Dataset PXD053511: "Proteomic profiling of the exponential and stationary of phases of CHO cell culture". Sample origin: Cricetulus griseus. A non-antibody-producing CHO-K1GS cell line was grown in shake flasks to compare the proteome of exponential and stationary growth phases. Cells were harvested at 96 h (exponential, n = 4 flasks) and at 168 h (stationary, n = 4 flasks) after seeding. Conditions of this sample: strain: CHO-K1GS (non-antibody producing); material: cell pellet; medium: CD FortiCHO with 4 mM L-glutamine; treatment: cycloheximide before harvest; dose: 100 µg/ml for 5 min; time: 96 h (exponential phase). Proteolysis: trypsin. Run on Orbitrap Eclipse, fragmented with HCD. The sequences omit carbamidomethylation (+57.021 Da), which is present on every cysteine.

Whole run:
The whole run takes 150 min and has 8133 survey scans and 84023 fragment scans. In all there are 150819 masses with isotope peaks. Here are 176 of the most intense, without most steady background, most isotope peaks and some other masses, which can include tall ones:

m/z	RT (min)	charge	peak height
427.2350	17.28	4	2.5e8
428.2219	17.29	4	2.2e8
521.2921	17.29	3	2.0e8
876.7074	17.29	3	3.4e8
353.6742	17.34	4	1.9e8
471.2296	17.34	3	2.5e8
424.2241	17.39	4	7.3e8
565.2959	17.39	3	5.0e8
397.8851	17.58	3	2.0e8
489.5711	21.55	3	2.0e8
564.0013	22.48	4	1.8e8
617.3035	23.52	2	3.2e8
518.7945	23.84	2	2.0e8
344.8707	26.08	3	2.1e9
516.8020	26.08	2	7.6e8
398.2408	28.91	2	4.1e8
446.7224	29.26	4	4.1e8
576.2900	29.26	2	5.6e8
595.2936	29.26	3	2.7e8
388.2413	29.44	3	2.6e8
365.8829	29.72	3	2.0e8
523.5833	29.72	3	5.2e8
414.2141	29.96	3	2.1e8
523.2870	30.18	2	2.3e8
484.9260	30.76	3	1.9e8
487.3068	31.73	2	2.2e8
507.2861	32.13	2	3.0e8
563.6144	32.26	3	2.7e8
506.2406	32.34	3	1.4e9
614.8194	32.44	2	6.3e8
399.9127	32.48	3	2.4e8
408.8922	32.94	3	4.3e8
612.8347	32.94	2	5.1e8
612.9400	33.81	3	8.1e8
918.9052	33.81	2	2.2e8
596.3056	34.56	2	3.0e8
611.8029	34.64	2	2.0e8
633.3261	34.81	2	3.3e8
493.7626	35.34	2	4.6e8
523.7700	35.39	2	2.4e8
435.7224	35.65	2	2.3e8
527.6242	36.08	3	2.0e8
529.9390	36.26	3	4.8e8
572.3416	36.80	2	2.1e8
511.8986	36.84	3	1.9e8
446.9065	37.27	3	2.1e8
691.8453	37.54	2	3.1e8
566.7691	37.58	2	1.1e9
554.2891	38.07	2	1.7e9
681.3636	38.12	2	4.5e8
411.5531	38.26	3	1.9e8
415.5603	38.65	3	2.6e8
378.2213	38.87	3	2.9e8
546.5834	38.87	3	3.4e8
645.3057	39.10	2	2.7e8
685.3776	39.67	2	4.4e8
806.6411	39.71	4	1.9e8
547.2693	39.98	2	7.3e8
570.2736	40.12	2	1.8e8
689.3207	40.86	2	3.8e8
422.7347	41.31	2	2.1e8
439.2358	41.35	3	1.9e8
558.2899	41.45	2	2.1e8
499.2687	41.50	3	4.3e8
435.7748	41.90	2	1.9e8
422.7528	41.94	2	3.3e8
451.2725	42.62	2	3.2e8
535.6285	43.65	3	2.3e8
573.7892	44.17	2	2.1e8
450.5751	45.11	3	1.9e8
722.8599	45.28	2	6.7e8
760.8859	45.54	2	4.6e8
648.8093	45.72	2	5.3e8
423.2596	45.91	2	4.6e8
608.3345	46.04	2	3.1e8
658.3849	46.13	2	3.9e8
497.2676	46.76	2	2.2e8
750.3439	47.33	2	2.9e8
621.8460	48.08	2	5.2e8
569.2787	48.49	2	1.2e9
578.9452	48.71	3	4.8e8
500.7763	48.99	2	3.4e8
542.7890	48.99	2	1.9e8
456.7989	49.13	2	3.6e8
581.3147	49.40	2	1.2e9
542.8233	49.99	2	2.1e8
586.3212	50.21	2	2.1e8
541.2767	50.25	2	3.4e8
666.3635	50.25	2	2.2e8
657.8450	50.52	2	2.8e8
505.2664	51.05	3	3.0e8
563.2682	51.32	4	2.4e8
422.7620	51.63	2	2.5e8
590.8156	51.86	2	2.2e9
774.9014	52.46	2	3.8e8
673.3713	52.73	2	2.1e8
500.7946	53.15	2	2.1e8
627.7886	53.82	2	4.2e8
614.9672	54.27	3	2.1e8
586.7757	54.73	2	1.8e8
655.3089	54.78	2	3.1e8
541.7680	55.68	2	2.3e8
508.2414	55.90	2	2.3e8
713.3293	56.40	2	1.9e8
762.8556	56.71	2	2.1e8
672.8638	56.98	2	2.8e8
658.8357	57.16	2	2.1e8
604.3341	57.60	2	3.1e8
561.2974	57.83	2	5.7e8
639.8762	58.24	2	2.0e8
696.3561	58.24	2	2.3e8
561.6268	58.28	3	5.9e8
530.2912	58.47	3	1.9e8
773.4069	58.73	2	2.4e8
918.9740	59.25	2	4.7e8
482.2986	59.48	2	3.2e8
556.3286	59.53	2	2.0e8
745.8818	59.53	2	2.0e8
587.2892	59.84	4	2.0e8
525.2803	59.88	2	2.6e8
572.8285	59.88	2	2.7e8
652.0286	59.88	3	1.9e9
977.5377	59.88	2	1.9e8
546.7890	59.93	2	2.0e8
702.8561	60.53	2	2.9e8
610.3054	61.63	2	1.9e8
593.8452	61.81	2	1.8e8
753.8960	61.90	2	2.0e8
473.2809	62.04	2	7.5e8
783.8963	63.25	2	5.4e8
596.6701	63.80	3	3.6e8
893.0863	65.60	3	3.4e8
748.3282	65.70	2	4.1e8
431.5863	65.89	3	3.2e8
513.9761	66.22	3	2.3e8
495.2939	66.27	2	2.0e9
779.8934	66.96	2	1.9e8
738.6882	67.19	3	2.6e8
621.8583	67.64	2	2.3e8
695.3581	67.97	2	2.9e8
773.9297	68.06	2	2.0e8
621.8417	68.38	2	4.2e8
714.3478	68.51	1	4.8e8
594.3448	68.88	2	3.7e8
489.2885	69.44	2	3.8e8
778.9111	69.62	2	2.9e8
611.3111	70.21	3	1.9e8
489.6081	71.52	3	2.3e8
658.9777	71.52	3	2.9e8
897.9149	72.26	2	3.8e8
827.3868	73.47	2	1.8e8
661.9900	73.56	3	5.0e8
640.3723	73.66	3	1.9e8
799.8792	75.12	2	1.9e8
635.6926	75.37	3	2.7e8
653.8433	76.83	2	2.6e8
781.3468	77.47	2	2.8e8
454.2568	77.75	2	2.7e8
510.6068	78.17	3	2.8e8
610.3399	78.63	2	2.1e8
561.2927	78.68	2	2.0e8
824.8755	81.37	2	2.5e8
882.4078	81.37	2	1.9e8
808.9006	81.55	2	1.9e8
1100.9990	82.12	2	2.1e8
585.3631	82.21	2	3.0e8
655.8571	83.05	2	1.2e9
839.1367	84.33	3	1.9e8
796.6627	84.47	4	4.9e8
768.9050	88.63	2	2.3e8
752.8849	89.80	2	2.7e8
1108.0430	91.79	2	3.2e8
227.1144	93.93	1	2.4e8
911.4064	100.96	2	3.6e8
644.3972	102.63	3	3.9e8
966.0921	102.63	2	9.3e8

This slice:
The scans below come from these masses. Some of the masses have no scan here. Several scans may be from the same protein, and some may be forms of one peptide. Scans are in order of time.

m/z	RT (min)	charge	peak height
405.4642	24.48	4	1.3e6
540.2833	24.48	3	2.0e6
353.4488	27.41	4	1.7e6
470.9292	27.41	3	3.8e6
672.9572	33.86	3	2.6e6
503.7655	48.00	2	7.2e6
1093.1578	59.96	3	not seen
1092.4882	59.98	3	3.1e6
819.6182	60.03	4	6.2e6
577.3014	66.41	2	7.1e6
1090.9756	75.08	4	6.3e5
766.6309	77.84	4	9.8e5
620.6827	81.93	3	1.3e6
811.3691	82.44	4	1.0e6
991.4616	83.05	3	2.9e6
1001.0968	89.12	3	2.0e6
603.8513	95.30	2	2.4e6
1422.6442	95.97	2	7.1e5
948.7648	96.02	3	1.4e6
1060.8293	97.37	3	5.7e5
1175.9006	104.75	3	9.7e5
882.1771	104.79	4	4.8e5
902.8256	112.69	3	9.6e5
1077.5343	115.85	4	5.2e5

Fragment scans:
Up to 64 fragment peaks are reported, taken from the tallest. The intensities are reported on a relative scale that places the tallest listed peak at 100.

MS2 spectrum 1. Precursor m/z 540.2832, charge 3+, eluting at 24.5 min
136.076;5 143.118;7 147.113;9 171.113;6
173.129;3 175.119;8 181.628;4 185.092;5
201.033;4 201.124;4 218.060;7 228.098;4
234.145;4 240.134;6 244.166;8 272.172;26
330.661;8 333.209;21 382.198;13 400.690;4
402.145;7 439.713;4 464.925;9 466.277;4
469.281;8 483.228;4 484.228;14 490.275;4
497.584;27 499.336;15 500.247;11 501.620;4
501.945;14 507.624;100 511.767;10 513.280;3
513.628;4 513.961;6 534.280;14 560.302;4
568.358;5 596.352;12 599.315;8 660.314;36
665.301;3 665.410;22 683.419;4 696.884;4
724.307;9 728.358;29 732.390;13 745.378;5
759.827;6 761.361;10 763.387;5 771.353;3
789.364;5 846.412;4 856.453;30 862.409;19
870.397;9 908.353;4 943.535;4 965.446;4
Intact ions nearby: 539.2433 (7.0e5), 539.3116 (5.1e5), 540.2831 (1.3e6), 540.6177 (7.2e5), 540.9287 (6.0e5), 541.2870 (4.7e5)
Identified fragments:
147.113  y1
499.336  y4
763.387  y6
382.198  y6^2
560.302  y9^2
500.247  b4
599.315  b5
728.358  b6
856.453  b7
568.358  y5-98
665.410  y6-98
745.378  y6-18
333.209  y6-98^2
511.767  b9-98^2
507.624  prec-98^3
534.280  prec-18^3
Candidate sequences:
  DRLDVEKPS[Phospho]PVRK 0.99

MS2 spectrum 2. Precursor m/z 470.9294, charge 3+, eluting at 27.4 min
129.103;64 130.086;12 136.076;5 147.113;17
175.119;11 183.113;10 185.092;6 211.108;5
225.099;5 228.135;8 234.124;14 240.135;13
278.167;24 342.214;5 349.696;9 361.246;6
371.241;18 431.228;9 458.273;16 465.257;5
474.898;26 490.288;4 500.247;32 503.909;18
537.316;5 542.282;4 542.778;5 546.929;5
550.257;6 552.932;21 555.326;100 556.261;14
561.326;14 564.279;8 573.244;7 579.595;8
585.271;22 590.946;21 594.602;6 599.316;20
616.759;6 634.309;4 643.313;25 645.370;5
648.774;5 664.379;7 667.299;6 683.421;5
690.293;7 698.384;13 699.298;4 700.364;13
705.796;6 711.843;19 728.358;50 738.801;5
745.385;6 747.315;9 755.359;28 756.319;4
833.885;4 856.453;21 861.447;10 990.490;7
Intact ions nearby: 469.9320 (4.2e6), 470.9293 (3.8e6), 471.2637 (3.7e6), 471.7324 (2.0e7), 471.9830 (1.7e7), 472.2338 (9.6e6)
Against scan 1, the neutral mass is about 208.06 Da lighter. Shared peaks include scan 1's b4, b5, b6 and b7. Moved by the same mass, divided by the ion's charge: scan 1's y6 to 555.326 (y5 here), y6^2 to 278.167 (y5^2 here).
Identified fragments:
175.119  y1
371.241  y3
458.273  y4
555.326  y5
278.167  y5^2
683.421  y6
342.214  y6^2
500.247  b4
599.316  b5
728.358  b6
856.453  b7
537.316  y5-18
561.326  y10-18^2
700.364  a6
465.257  prec-17^3
Candidate sequences:
  DRLDVEKPSPVR 0.99

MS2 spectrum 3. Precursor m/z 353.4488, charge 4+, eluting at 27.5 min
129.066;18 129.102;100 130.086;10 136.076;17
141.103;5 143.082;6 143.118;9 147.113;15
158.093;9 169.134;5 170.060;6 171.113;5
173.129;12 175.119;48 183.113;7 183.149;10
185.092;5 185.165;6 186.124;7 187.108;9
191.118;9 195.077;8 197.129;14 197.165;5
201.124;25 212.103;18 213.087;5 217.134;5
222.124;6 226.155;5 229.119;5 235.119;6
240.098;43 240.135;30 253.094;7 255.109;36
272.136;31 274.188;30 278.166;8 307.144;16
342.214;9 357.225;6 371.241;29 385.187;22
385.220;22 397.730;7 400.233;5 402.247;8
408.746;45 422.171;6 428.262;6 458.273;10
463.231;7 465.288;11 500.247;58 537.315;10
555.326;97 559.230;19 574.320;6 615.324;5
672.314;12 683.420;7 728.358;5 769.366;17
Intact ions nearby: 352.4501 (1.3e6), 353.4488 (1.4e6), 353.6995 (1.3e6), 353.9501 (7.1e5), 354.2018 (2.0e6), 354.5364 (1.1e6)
The same neutral mass as scan 2, at another charge and at about the same time. Shared peaks include scan 2's b6, y1, y3, y4, y5, y5^2, y6 and y6^2.
Identified fragments:
175.119  y1
274.188  y2
371.241  y3
186.124  y3^2
458.273  y4
555.326  y5
278.166  y5^2
683.420  y6
342.214  y6^2
272.136  b2
385.220  b3
500.247  b4
728.358  b6
158.093  y1-17
537.315  y5-18
397.730  y7-18^2
255.109  b2-17
357.225  a3
169.134  int. PV-28
185.092  int. PS
197.129  int. PV
201.124  int. LD-28
226.155  int. KP
229.119  int. LD
Candidate sequences:
  DRLDVEKPSPVR 0.99
Probable second peptide in the scan: AAFPLHDCK/3 at m/z 353.51, with b2 143.082, y1 147.113, y2 307.144, y3 422.171, y4 559.230, y5 672.314, y6 769.366

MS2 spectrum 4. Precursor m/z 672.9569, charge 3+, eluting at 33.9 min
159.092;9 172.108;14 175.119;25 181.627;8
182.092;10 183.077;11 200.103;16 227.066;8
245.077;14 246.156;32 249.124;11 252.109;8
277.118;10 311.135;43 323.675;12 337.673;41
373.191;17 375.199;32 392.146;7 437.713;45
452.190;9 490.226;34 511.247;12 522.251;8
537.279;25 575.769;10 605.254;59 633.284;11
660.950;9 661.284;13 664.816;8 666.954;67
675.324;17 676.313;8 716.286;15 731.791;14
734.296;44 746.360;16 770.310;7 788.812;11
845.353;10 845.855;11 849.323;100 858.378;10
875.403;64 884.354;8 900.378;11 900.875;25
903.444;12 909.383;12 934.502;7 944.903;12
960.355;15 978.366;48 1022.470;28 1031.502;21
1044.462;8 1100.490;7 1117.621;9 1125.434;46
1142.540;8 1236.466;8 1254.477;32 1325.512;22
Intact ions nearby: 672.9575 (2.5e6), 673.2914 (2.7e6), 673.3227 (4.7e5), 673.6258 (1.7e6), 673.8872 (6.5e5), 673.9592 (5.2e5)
Identified fragments:
175.119  y1
246.156  y2
375.199  y3
490.226  y4
605.254  y5
734.296  y6
849.323  y7
978.366  y8
1125.434  y9
1254.477  y10
1325.512  y11
731.791  y12^2
788.812  y13^2
845.353  y14^2
909.383  y15^2
944.903  y16^2
200.103  b2
716.286  y6-18
960.355  y8-18
1236.466  y10-18
900.378  y15-18^2
900.875  y15-17^2
182.092  b2-18
183.077  b2-17
311.135  b3-17
537.279  b5-18
675.324  b6-17
337.673  b6-18^2
746.360  b7-17
373.191  b7-18^2
875.403  b8-17
437.713  b8-18^2
1022.470  b9-17
511.247  b9-18^2
575.769  b10-18^2
633.284  b11-18^2
172.108  a2
666.954  prec-18^3
227.066  int. ED-18
245.077  int. ED
249.124  int. EF-28
252.109  int. NH
277.118  int. EF
392.146  int. FED
452.190  int. NHAE
845.855  y14^2 iso1
Candidate sequences:
  QAQLNHAEFEDEDDEAR 0.99

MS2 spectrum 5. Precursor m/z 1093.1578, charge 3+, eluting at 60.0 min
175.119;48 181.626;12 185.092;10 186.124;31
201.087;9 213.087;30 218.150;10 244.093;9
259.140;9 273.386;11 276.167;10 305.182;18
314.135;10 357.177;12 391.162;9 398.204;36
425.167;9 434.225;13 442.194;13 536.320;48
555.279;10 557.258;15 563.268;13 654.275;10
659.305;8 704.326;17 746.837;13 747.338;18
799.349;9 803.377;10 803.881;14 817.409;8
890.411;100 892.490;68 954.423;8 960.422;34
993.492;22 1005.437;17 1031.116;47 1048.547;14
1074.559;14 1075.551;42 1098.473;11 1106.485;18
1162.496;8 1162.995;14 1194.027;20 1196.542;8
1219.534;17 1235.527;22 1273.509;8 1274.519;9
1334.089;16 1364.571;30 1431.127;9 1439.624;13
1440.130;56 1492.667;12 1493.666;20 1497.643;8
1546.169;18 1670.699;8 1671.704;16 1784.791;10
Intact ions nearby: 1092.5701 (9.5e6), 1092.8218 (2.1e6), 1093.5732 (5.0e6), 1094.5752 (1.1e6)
Identified fragments:
218.150  y2
305.182  y3
434.225  y4
563.268  y5
890.411  y8
1005.437  y9
1106.485  y10
1235.527  y11
1364.571  y12
1492.667  y13
746.837  y13^2
803.377  y14^2
1162.496  y20^2
1439.624  y25^2
186.124  b2
398.204  b4
1196.542  b11
1670.699  b15
1431.127  y25-17^2
314.135  int. PDT
425.167  int. PDPD
442.194  int. PDTQ
555.279  int. PDTQI
654.275  int. PDPDTQ
747.338  y13^2 iso1
803.881  y14^2 iso1
1162.995  y20^2 iso1
1440.130  y25^2 iso1
1493.666  y13 iso1
1671.704  b15 iso1
Candidate sequences:
  GKPDPDTQIEDTEEDIKEETDPTEEESAK isolated at M+2 0.98

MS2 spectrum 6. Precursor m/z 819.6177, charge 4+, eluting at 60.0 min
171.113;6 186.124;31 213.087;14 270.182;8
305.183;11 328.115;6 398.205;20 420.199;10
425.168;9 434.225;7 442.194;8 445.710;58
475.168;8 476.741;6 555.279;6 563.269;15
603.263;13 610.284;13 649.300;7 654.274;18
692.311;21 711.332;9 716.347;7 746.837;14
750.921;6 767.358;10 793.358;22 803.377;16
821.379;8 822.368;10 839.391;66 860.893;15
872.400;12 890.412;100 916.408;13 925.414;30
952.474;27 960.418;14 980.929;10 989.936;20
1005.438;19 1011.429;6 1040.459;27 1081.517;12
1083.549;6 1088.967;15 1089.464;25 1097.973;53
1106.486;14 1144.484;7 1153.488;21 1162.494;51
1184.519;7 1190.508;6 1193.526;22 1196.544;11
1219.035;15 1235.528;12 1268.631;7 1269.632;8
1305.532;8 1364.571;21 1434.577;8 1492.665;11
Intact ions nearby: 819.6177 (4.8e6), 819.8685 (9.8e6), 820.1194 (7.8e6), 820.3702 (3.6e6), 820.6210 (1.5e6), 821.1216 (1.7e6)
Identified fragments:
305.183  y3
434.225  y4
563.269  y5
692.311  y6
793.358  y7
890.412  y8
445.710  y8^2
1005.438  y9
1106.486  y10
1235.528  y11
1364.571  y12
1492.665  y13
746.837  y13^2
803.377  y14^2
860.893  y15^2
925.414  y16^2
989.936  y17^2
1040.459  y18^2
1097.973  y19^2
1162.494  y20^2
1219.035  y21^2
186.124  b2
398.205  b4
610.284  b6
711.332  b7
839.391  b8
420.199  b8^2
952.474  b9
476.741  b9^2
1081.517  b10
1196.544  b11
649.300  b12^2
1193.526  b21^2
872.400  y8-18
1089.464  y10-17
916.408  y16-18^2
980.929  y17-18^2
1088.967  y19-18^2
1153.488  y20-18^2
821.379  b8-18
822.368  b8-17
1184.519  b21-18^2
213.087  int. PD
328.115  int. DPD
425.168  int. PDPD
442.194  int. PDTQ
475.168  int. EDTE
555.279  int. PDTQI
654.274  int. PDPDTQ
Candidate sequences:
  GKPDPDTQIEDTEEDIKEETDPTEEESAK 0.99

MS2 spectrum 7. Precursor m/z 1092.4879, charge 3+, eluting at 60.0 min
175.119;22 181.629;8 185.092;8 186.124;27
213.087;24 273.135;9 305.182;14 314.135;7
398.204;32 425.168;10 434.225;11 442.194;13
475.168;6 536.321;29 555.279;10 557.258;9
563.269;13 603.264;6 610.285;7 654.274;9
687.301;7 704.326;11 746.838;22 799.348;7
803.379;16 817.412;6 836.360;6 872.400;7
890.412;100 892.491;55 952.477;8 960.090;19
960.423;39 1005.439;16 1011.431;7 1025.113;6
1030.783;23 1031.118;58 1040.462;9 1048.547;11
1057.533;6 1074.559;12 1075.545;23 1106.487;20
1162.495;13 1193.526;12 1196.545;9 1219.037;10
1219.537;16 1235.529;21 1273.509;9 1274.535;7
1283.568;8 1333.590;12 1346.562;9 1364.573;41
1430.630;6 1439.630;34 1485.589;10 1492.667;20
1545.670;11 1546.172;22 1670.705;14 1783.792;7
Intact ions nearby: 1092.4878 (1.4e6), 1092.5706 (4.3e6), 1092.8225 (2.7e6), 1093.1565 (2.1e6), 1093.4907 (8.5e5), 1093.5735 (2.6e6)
Same neutral mass as scan 6, in a different charge state and at about the same time. Recurring here: that scan's y11, y12, y13, y13^2, y14^2, y18^2, y20^2 and y21^2.
Identified fragments:
305.182  y3
434.225  y4
563.269  y5
890.412  y8
1005.439  y9
1106.487  y10
1235.529  y11
1364.573  y12
1492.667  y13
746.838  y13^2
803.379  y14^2
1040.462  y18^2
1162.495  y20^2
1219.037  y21^2
1333.590  y23^2
1439.630  y25^2
1545.670  y27^2
1030.783  y27^3
186.124  b2
398.204  b4
610.285  b6
952.477  b9
1196.545  b11
1670.705  b15
1783.792  b16
1193.526  b21^2
273.135  y5-18^2
872.400  y8-18
1346.562  y12-18
1430.630  y25-18^2
1283.568  b23-18^2
185.092  int. PD-28
213.087  int. PD
314.135  int. PDT
425.168  int. PDPD
442.194  int. PDTQ
475.168  int. EDTE
555.279  int. PDTQI
654.274  int. PDPDTQ
1031.118  y27^3 iso1
1219.537  y21^2 iso1
1546.172  y27^2 iso1
Candidate sequences:
  GKPDPDTQIEDTEEDIKEETDPTEEESAK 0.99

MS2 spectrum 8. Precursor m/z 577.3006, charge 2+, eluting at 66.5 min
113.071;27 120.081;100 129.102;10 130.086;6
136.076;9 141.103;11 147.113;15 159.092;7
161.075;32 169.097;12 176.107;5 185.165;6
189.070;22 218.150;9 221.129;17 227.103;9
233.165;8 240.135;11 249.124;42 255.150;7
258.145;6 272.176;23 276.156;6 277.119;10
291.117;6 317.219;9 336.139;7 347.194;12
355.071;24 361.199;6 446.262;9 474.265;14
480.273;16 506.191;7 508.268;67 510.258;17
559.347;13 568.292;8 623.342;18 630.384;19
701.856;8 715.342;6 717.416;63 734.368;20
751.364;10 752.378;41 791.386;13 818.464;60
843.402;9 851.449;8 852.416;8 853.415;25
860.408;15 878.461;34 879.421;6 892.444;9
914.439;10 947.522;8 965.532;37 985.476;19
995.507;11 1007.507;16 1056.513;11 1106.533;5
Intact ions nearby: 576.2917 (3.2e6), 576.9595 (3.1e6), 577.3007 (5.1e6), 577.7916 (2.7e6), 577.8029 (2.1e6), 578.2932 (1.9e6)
Identified fragments:
147.113  y1
218.150  y2
317.219  y3
446.262  y4
559.347  y5
630.384  y6
717.416  y7
818.464  y8
965.532  y9
189.070  b2
336.139  b3
129.102  y1-18
130.086  y1-17
947.522  y9-18
474.265  y9-18^2
161.075  a2
568.292  prec-18^2
120.081  imm(F)
Candidate sequences:
  GMFTSALEVAK 0.99
Probable second peptide in the scan: RFGFPEGSVELYAEK/3 at m/z 576.96, with y2 276.156, y3 347.194, b3 361.199, b4 508.268, y4 510.258, y5 623.342, b6 734.368, b7 791.386, y7 851.449, y9 995.507, b10 1106.533

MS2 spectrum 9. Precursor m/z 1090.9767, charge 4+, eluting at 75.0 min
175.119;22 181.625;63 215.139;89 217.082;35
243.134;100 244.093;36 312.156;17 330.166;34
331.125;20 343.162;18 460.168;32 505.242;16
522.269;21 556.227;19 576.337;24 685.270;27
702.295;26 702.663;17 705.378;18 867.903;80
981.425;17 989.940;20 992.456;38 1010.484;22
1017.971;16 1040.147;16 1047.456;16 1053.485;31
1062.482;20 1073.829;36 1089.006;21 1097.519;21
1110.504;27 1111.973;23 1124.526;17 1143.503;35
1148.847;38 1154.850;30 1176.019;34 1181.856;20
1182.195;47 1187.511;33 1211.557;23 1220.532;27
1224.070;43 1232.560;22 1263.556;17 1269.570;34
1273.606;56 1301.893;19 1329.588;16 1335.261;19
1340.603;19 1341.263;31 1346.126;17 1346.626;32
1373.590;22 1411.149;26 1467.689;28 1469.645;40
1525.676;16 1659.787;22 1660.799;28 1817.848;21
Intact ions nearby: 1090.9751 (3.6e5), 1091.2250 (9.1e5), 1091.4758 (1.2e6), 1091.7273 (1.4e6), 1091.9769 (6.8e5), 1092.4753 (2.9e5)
Identified fragments:
576.337  y6
705.378  y7
1010.484  y10
1097.519  y11
1211.557  y12
1340.603  y13
1469.645  y14
867.903  y16^2
989.940  y18^2
1047.456  y19^2
1111.973  y20^2
1176.019  y21^2
1232.560  y22^2
1346.126  y24^2
1187.511  y31^3
1220.532  y32^3
1263.556  y33^3
1373.590  y36^3
243.134  b2
330.166  b3
702.295  b6
981.425  y18-17^2
312.156  b3-18
556.227  b5-17
685.270  b6-17
215.139  a2
217.082  int. ES
244.093  int. EN
331.125  int. SEN
343.162  int. NEV
460.168  int. ESEN
1346.626  y24^2 iso1
Candidate sequences:
  LESENEVDETS[Phospho]DIENLLKEDEDHKEENSSSMETSGALK 0.75
  LESENEVDET[Phospho]SDIENLLKEDEDHKEENSSSMETSGALK 0.25
Too few site-determining ions to place the modification firmly.

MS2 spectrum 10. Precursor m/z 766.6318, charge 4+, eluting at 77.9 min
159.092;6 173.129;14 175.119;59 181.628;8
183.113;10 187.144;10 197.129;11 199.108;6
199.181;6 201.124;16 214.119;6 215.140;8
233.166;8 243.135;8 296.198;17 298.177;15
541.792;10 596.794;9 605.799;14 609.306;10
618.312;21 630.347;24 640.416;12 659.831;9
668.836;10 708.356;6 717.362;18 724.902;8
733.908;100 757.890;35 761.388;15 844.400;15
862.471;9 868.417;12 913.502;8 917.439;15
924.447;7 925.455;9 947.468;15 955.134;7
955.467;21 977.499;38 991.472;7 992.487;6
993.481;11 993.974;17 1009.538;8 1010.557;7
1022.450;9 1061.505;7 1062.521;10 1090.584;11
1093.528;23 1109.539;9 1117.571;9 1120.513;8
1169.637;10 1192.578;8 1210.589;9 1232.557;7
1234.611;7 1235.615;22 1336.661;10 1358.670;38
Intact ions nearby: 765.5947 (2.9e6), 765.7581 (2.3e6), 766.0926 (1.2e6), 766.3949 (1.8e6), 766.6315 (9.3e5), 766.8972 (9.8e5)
Identified fragments:
630.347  y5
761.388  y6
947.468  y7
1117.571  y9
1093.528  y19^2
868.417  y23^3
917.439  y24^3
955.134  y25^3
201.124  b2
1192.578  y21-17^2
183.113  b2-18
296.198  b3-18
993.481  b19-18^2
993.974  b19-17^2
173.129  a2
159.092  imm(W)
955.467  y25^3 iso1
Candidate sequences:
  VTLFSDSKPLGSEDIDNQGLWMPKEEK 0.90

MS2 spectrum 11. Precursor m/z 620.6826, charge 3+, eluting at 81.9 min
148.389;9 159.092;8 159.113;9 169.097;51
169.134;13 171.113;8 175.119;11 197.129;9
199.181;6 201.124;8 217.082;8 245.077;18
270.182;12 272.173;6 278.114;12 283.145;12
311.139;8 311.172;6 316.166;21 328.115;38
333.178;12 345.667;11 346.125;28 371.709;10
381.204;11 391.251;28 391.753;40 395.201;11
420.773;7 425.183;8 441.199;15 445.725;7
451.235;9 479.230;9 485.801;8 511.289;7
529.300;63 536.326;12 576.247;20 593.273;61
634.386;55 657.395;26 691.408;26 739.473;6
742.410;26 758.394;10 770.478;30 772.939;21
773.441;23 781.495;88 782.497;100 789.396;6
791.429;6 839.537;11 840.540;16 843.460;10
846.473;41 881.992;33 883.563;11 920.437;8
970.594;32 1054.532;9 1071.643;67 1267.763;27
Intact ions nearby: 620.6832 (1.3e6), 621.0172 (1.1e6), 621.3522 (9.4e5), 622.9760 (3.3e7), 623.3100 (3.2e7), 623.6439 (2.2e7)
Identified fragments:
333.178  y3
529.300  y5
657.395  y6
770.478  y7
883.563  y8
970.594  y9
485.801  y9^2
1071.643  y10
536.326  y10^2
1267.763  y12
634.386  y12^2
691.408  y13^2
772.939  y14^2
846.473  y15^2
881.992  y16^2
169.097  b2
316.166  b3
479.230  b4
593.273  b5
789.396  b7
511.289  y5-18
576.247  b5-17
451.235  a4
169.134  int. PV-28
197.129  int. PV
201.124  int. VT
278.114  int. YN
283.145  int. FY-28
311.139  int. FY
311.172  int. NPV
425.183  int. FYN
773.441  y14^2 iso1
Candidate sequences:
  PAFYNPVTSLLKPVGEK 0.99

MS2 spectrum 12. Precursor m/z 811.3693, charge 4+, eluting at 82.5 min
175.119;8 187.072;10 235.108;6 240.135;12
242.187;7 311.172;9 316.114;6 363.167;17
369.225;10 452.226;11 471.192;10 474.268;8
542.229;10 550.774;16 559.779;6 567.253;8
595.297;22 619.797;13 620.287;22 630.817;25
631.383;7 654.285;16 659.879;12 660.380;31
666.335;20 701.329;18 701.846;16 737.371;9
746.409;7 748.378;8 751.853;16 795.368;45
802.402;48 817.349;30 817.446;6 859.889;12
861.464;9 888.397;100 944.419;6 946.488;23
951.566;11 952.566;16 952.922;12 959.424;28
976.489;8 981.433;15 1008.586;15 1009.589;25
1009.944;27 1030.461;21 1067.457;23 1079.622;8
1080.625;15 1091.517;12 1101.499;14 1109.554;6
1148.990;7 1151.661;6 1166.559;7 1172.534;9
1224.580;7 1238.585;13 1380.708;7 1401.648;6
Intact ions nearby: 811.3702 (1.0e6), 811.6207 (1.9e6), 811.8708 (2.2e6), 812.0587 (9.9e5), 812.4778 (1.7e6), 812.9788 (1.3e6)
Identified fragments:
175.119  y1
620.287  y5
748.378  y6
861.464  y7
976.489  y8
1091.517  y9
1238.585  y10
619.797  y10^2
1401.648  y11
701.329  y11^2
751.853  y12^2
795.368  y13^2
859.889  y14^2
888.397  y15^2
952.922  y16^2
981.433  y17^2
1009.944  y18^2
1067.457  y19^2
1148.990  y20^2
242.187  b2
631.383  b5
746.409  b6
817.446  b7
946.488  b8
1109.554  b9
1224.580  b10
187.072  int. DA
316.114  int. DAE
Candidate sequences:
  LKELFDAEYDGGEGESTYFDDLKGEMQR 0.99
Probable second peptide in the scan: YAQPATATAATAAAAAAAAYSDGYGR/3 at m/z 811.39, with b2 235.108, b3 363.167, y4 452.226, y5 567.253, y6 654.285, y7 817.349, y9 959.424, y10 1030.461, y11 1101.499, y12 1172.534

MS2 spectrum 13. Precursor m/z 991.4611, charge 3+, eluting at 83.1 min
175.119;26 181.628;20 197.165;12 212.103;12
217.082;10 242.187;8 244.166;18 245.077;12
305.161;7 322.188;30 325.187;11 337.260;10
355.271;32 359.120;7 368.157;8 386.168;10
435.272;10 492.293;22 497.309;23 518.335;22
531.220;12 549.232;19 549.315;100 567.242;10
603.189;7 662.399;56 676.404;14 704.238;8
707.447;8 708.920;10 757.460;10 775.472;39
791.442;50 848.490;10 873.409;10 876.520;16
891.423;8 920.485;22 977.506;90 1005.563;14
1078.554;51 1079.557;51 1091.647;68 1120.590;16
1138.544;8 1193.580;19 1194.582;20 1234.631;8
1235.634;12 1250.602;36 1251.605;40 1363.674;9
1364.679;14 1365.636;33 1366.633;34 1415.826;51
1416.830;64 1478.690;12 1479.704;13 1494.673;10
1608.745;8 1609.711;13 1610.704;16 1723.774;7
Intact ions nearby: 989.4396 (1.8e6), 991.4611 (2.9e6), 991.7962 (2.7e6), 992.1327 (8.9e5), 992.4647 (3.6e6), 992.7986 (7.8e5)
Identified fragments:
175.119  y1
322.188  y2
435.272  y3
492.293  y4
549.315  y5
662.399  y6
791.442  y7
920.485  y8
977.506  y9
1078.554  y10
1193.580  y11
1250.602  y12
1365.636  y13
1494.673  y14
1609.711  y15
242.187  b2
355.271  b3
518.335  b4
676.404  b6
775.472  b7
876.520  b8
1005.563  b9
1120.590  b10
1234.631  b11
1363.674  b12
1478.690  b13
305.161  y2-17
337.260  b3-18
757.460  b7-18
217.082  int. DT
245.077  int. ED
359.120  int. EDN
1079.557  y10 iso1
1194.582  y11 iso1
1235.634  b11 iso1
1251.605  y12 iso1
1364.679  b12 iso1
1366.633  y13 iso1
1479.704  b13 iso1
1610.704  y15 iso1
Candidate sequences:
  KLIYGTVTEDNEDEDGDTGEELGGLFR 0.99

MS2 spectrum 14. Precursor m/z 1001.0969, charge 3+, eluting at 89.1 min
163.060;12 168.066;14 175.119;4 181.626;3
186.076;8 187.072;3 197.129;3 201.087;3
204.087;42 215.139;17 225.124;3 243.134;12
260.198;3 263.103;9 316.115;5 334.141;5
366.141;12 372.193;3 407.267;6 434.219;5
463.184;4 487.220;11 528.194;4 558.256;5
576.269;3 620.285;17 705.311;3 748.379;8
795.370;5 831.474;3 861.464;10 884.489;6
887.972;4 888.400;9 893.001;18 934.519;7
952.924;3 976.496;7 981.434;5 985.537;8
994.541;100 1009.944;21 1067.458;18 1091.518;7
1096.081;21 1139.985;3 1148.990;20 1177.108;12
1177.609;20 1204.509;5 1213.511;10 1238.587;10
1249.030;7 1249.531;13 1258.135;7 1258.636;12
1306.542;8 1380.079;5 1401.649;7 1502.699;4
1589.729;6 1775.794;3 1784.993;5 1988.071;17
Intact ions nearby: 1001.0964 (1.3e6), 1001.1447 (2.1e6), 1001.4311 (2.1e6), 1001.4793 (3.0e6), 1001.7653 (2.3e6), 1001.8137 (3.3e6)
Compared with scan 12, this peptide measures about 241.18 Da lighter. The peaks in common include scan 12's y11, y13^2, y15^2, y16^2, y17^2, y18^2, y19^2 and y20^2. Moved by the same mass: scan 12's b7 to 576.269 (b5 here), b8 to 705.311 (b6 here).
Identified fragments:
175.119  y1
434.219  y3
620.285  y5
748.379  y6
861.464  y7
976.496  y8
1091.518  y9
1238.587  y10
1401.649  y11
1502.699  y12
1589.729  y13
795.370  y13^2
1775.794  y15
888.400  y15^2
952.924  y16^2
981.434  y17^2
1009.944  y18^2
1067.458  y19^2
1148.990  y20^2
1213.511  y21^2
1249.030  y22^2
1306.542  y23^2
1380.079  y24^2
243.134  b2
576.269  b5
705.311  b6
1139.985  y20-18^2
1204.509  y21-18^2
225.124  b2-18
372.193  b3-18
487.220  b4-18
558.256  b5-18
215.139  a2
187.072  int. DA
201.087  int. AE
263.103  int. FD
316.115  int. DAE
334.141  int. FDA
463.184  int. FDAE
1249.531  y22^2 iso1
Candidate sequences:
  ELFDAEYDGGEGESTYFDDLKGEMQR 0.99

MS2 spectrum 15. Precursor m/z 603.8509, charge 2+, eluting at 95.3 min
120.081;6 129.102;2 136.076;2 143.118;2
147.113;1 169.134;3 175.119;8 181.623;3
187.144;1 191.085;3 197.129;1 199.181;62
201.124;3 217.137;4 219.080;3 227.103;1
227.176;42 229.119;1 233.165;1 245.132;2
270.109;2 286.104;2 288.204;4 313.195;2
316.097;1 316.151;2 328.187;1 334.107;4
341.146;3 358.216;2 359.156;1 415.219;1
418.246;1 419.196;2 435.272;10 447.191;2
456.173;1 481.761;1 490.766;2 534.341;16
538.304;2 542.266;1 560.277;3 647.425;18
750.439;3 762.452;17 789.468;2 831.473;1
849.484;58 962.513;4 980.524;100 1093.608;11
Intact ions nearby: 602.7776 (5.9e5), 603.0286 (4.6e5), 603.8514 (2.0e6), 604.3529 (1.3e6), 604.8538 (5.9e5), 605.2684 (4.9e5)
Identified fragments:
175.119  y1
288.204  y2
435.272  y3
534.341  y4
647.425  y5
762.452  y6
849.484  y7
980.524  y8
490.766  y8^2
1093.608  y9
227.176  b2
358.216  b3
560.277  b5
418.246  y3-17
831.473  y7-18
962.513  y8-18
481.761  y8-18^2
538.304  y9-18^2
542.266  b5-18
199.181  a2
191.085  int. MS-28
201.124  int. DI-28
217.137  int. LM-28
219.080  int. MS
229.119  int. DI
245.132  int. LM
316.097  int. MSD-18
316.151  int. SDI
328.187  int. DIV
334.107  int. MSD
415.219  int. SDIV
447.191  int. LMSD
120.081  imm(F)
Candidate sequences:
  LLMSDIVFIR 0.99

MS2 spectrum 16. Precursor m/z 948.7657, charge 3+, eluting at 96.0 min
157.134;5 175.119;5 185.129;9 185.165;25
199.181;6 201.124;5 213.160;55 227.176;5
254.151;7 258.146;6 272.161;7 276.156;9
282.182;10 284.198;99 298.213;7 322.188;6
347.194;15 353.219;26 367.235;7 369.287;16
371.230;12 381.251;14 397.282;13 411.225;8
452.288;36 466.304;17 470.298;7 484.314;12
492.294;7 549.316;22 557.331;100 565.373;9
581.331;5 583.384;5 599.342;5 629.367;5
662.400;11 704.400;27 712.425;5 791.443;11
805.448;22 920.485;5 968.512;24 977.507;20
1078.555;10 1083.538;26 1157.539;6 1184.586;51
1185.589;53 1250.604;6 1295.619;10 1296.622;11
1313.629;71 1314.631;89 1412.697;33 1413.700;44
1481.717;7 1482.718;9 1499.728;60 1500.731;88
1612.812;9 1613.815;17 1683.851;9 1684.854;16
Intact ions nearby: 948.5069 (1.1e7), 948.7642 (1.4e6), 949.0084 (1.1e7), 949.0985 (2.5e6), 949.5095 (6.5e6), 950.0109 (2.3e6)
Against scan 13, the neutral mass is about 128.09 Da lighter. Shared peaks include scan 13's y4, y5, y6, y7, y8, y9, y10 and y12.
Identified fragments:
175.119  y1
322.188  y2
492.294  y4
549.316  y5
662.400  y6
791.443  y7
920.485  y8
977.507  y9
1078.555  y10
1250.604  y12
227.176  b2
629.367  b6-18
199.181  a2
Candidate sequences:
  LIYGTVTEDNEDEDGDTGEELGGLFR 0.90

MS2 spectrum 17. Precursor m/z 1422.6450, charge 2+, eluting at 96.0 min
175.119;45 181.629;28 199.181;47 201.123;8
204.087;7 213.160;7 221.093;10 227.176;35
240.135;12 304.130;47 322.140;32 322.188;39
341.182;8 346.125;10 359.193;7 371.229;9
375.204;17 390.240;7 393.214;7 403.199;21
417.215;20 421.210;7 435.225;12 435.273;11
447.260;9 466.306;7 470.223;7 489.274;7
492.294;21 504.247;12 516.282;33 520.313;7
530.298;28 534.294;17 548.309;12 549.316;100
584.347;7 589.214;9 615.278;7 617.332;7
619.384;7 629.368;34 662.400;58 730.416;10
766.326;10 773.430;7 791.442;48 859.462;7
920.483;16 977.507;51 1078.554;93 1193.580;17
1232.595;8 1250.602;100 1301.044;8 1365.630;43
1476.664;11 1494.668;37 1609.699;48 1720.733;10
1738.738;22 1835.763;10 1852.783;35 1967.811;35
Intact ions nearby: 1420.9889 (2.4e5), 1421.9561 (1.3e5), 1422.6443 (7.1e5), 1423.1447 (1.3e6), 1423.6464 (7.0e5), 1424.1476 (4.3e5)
Same neutral mass as scan 16, in a different charge state and at about the same time. Shared peaks include scan 16's y4, y5, y6, y7, y8, y9, y10 and y12.
Identified fragments:
175.119  y1
322.188  y2
435.273  y3
492.294  y4
549.316  y5
662.400  y6
791.442  y7
920.483  y8
977.507  y9
1078.554  y10
1193.580  y11
1250.602  y12
1365.630  y13
1494.668  y14
1609.699  y15
1738.738  y16
1852.783  y17
1967.811  y18
227.176  b2
390.240  b3
447.260  b4
548.309  b5
773.430  y7-18
1232.595  y12-18
1476.664  y14-18
1720.733  y16-18
1835.763  y17-17
1301.044  y24-17^2
530.298  b5-18
629.368  b6-18
730.416  b7-18
859.462  b8-18
199.181  a2
520.313  a5
201.123  int. TV
221.093  int. YG
304.130  int. YGT-18
322.140  int. YGT
346.125  int. TED
359.193  int. GTVT
375.204  int. GGLF
421.210  int. YGTV
435.225  int. IYGT
Candidate sequences:
  LIYGTVTEDNEDEDGDTGEELGGLFR 0.99

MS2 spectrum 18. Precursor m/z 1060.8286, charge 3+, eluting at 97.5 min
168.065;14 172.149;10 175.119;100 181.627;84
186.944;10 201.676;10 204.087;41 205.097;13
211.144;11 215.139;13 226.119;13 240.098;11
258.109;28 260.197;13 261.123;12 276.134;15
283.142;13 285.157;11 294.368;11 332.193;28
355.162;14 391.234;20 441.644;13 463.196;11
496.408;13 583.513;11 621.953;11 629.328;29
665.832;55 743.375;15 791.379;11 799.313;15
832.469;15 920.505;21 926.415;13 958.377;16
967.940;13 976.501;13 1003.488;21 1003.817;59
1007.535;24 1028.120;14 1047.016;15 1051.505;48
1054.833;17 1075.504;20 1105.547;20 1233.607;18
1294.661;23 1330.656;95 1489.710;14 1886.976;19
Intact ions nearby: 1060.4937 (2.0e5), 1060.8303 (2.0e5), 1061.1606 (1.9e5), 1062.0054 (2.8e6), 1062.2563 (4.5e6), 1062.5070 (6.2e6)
Identified fragments: nothing assigned
Candidate sequences: unidentified

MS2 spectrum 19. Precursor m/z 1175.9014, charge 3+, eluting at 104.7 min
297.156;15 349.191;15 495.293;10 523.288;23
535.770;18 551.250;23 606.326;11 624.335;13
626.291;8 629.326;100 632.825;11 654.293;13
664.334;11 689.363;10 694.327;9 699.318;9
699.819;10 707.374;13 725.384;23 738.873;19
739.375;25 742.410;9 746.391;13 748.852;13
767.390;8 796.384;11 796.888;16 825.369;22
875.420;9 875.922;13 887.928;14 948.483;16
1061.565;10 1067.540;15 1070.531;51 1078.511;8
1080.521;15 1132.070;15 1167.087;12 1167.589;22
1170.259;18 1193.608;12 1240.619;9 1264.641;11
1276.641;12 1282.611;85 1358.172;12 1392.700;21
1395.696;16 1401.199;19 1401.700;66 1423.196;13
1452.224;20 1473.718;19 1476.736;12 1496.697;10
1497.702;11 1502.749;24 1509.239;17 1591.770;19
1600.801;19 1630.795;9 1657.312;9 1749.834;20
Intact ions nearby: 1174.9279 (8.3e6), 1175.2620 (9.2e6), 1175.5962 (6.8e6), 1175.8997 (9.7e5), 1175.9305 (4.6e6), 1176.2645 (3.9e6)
Identified fragments:
629.326  y5
742.410  y6
1070.531  y9
535.770  y9^2
1282.611  y11
1395.696  y12
694.327  b6
825.369  b7
1078.511  b10
699.318  b13^2
1496.697  b14
748.852  b14^2
1497.702  b28^2
725.384  y6-17
654.293  int. PDPCAL
699.819  b13^2 iso1
Candidate sequences:
  NNSQIHMPGVGDFVVSDVSFLPDPCALPEQQK 0.90

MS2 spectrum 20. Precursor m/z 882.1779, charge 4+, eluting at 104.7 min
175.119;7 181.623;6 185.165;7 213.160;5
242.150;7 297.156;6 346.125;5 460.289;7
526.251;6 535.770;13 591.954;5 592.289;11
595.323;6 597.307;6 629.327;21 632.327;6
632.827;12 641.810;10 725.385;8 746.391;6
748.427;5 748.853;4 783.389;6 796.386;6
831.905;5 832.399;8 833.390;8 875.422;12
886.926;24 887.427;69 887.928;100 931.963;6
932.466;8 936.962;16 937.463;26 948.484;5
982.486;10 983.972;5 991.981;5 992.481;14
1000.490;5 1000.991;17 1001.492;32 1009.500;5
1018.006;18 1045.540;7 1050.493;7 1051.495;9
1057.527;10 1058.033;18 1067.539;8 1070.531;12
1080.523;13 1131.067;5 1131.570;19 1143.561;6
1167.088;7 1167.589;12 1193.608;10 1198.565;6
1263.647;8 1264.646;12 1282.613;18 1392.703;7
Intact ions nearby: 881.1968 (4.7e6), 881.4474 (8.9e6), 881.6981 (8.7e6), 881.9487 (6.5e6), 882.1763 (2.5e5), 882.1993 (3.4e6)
Same neutral mass as scan 19, in a different charge state and at about the same time. Shared peaks include that scan's b14^2, y5, y9, y9^2 and y11.
Identified fragments:
629.327  y5
1070.531  y9
535.770  y9^2
1282.613  y11
641.810  y11^2
748.853  b14^2
725.385  y6-17
833.390  b16-17^2
Candidate sequences:
  NNSQIHMPGVGDFVVSDVSFLPDPCALPEQQK 0.60

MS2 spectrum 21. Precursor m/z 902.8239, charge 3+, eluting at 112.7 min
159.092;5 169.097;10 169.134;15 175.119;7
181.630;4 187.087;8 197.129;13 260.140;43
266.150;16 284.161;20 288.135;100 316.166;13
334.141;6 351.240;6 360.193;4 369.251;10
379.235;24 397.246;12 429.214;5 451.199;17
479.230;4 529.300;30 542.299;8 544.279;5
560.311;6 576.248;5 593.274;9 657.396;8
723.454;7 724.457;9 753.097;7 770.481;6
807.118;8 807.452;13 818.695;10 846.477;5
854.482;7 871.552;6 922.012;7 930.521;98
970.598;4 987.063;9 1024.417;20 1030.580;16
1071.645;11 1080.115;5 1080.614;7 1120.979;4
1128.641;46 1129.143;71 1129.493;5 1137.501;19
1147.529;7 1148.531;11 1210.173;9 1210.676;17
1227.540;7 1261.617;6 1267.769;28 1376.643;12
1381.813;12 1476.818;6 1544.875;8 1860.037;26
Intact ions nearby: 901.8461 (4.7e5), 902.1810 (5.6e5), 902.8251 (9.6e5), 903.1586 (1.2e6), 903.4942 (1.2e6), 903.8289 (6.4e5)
Against scan 11, the neutral mass is about 846.42 Da heavier. The peaks in common include that scan's y5, y6, y7, y9, y10, y12 and y15^2.
Identified fragments:
529.300  y5
657.396  y6
770.481  y7
970.598  y9
1071.645  y10
1267.769  y12
1381.813  y13
1544.875  y14
846.477  y15^2
1860.037  y17
930.521  y17^2
987.063  y18^2
1030.580  y19^2
1080.115  y20^2
1128.641  y21^2
1210.173  y22^2
807.118  y22^3
288.135  b2
451.199  b3
922.012  y17-17^2
260.140  a2
169.097  int. PA
169.134  int. PV-28
197.129  int. PV
266.150  int. PVS-18
284.161  int. PVS
316.166  int. PAF
360.193  int. YPV
397.246  int. PVSI
479.230  int. PAFY
593.274  int. PAFYN
159.092  imm(W)
807.452  y22^3 iso1
1080.614  y20^2 iso1
1129.143  y21^2 iso1
1210.676  y22^2 iso1
Candidate sequences:
  TWYPVSIPAFYNPVTSLLKPVGEK 0.99

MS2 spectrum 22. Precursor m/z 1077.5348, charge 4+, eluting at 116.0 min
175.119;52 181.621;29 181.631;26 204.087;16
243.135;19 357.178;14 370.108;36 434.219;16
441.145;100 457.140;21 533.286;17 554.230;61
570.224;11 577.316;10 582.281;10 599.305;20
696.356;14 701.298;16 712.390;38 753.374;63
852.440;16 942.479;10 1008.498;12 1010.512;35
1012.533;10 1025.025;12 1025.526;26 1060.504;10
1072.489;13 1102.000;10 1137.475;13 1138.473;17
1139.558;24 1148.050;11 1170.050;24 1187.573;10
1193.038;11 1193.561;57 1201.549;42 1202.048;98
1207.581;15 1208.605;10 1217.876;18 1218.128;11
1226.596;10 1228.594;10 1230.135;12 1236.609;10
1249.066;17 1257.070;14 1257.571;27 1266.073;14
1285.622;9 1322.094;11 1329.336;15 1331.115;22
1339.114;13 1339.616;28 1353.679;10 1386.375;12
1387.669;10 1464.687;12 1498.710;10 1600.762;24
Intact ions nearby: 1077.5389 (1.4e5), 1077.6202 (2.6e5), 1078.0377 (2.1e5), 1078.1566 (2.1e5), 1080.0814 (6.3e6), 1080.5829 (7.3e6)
Identified fragments:
175.119  y1
434.219  y3
533.286  y4
696.356  y5
753.374  y6
852.440  y7
1010.512  y9
1139.558  y10
1226.596  y11
1236.609  y33^3
243.135  b2
599.305  b5
712.390  b6
1228.594  b20^2
582.281  b5-17
357.178  int. IEN
Candidate sequences:
  IEIENIPCEFVQNFDPHYPIILGGLGNSEGTVGYVQMR isolated at M+1 0.85

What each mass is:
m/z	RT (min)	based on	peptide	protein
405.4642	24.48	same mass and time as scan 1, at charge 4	DRLDVEKPS[Phospho]PVRK	Bms1
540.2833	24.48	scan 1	DRLDVEKPS[Phospho]PVRK	Bms1
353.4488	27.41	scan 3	DRLDVEKPSPVR	Bms1
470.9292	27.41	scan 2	DRLDVEKPSPVR	Bms1
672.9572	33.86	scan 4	QAQLNHAEFEDEDDEAR	Bms1
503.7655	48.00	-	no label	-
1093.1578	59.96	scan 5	GKPDPDTQIEDTEEDIKEETDPTEEESAK isolated at M+2	Bms1
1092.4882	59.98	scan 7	GKPDPDTQIEDTEEDIKEETDPTEEESAK	Bms1
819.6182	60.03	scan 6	GKPDPDTQIEDTEEDIKEETDPTEEESAK	Bms1
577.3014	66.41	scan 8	GMFTSALEVAK	Bms1
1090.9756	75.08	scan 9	LESENEVDETS[Phospho]DIENLLKEDEDHKEENSSSMETSGALK (site uncertain)	Bms1
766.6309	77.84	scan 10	VTLFSDSKPLGSEDIDNQGLWMPKEEK	Bms1
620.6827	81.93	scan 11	PAFYNPVTSLLKPVGEK	Bms1
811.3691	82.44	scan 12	LKELFDAEYDGGEGESTYFDDLKGEMQR	Bms1
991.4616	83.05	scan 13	KLIYGTVTEDNEDEDGDTGEELGGLFR	Bms1
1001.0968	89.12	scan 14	ELFDAEYDGGEGESTYFDDLKGEMQR	Bms1
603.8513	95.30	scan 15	LLMSDIVFIR	Bms1
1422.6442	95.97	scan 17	LIYGTVTEDNEDEDGDTGEELGGLFR	Bms1
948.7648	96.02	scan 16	LIYGTVTEDNEDEDGDTGEELGGLFR	Bms1
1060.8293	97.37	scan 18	no label	-
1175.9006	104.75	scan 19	NNSQIHMPGVGDFVVSDVSFLPDPCALPEQQK	Bms1
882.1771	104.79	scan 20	NNSQIHMPGVGDFVVSDVSFLPDPCALPEQQK (uncertain)	Bms1, if the peptide is right
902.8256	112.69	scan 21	TWYPVSIPAFYNPVTSLLKPVGEK	Bms1
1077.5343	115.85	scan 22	IEIENIPCEFVQNFDPHYPIILGGLGNSEGTVGYVQMR isolated at M+1	Bms1

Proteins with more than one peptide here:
- Scans 1, 2, 3, 4, 5, 6, 7, 8, 9, 10, 11, 12, 13, 14, 15, 16, 17, 19, 21 and 22: 16 peptides of BMS1, ribosome biogenesis factor (Bms1, G3HKS8). These scans cover residues 293-324, 394-420, 555-567, 623-660, 685-711, 788-816, 826-870, 884-921, 1041-1051 and 1086-1119 of its 1276 residues. Scan 20 may belong here too.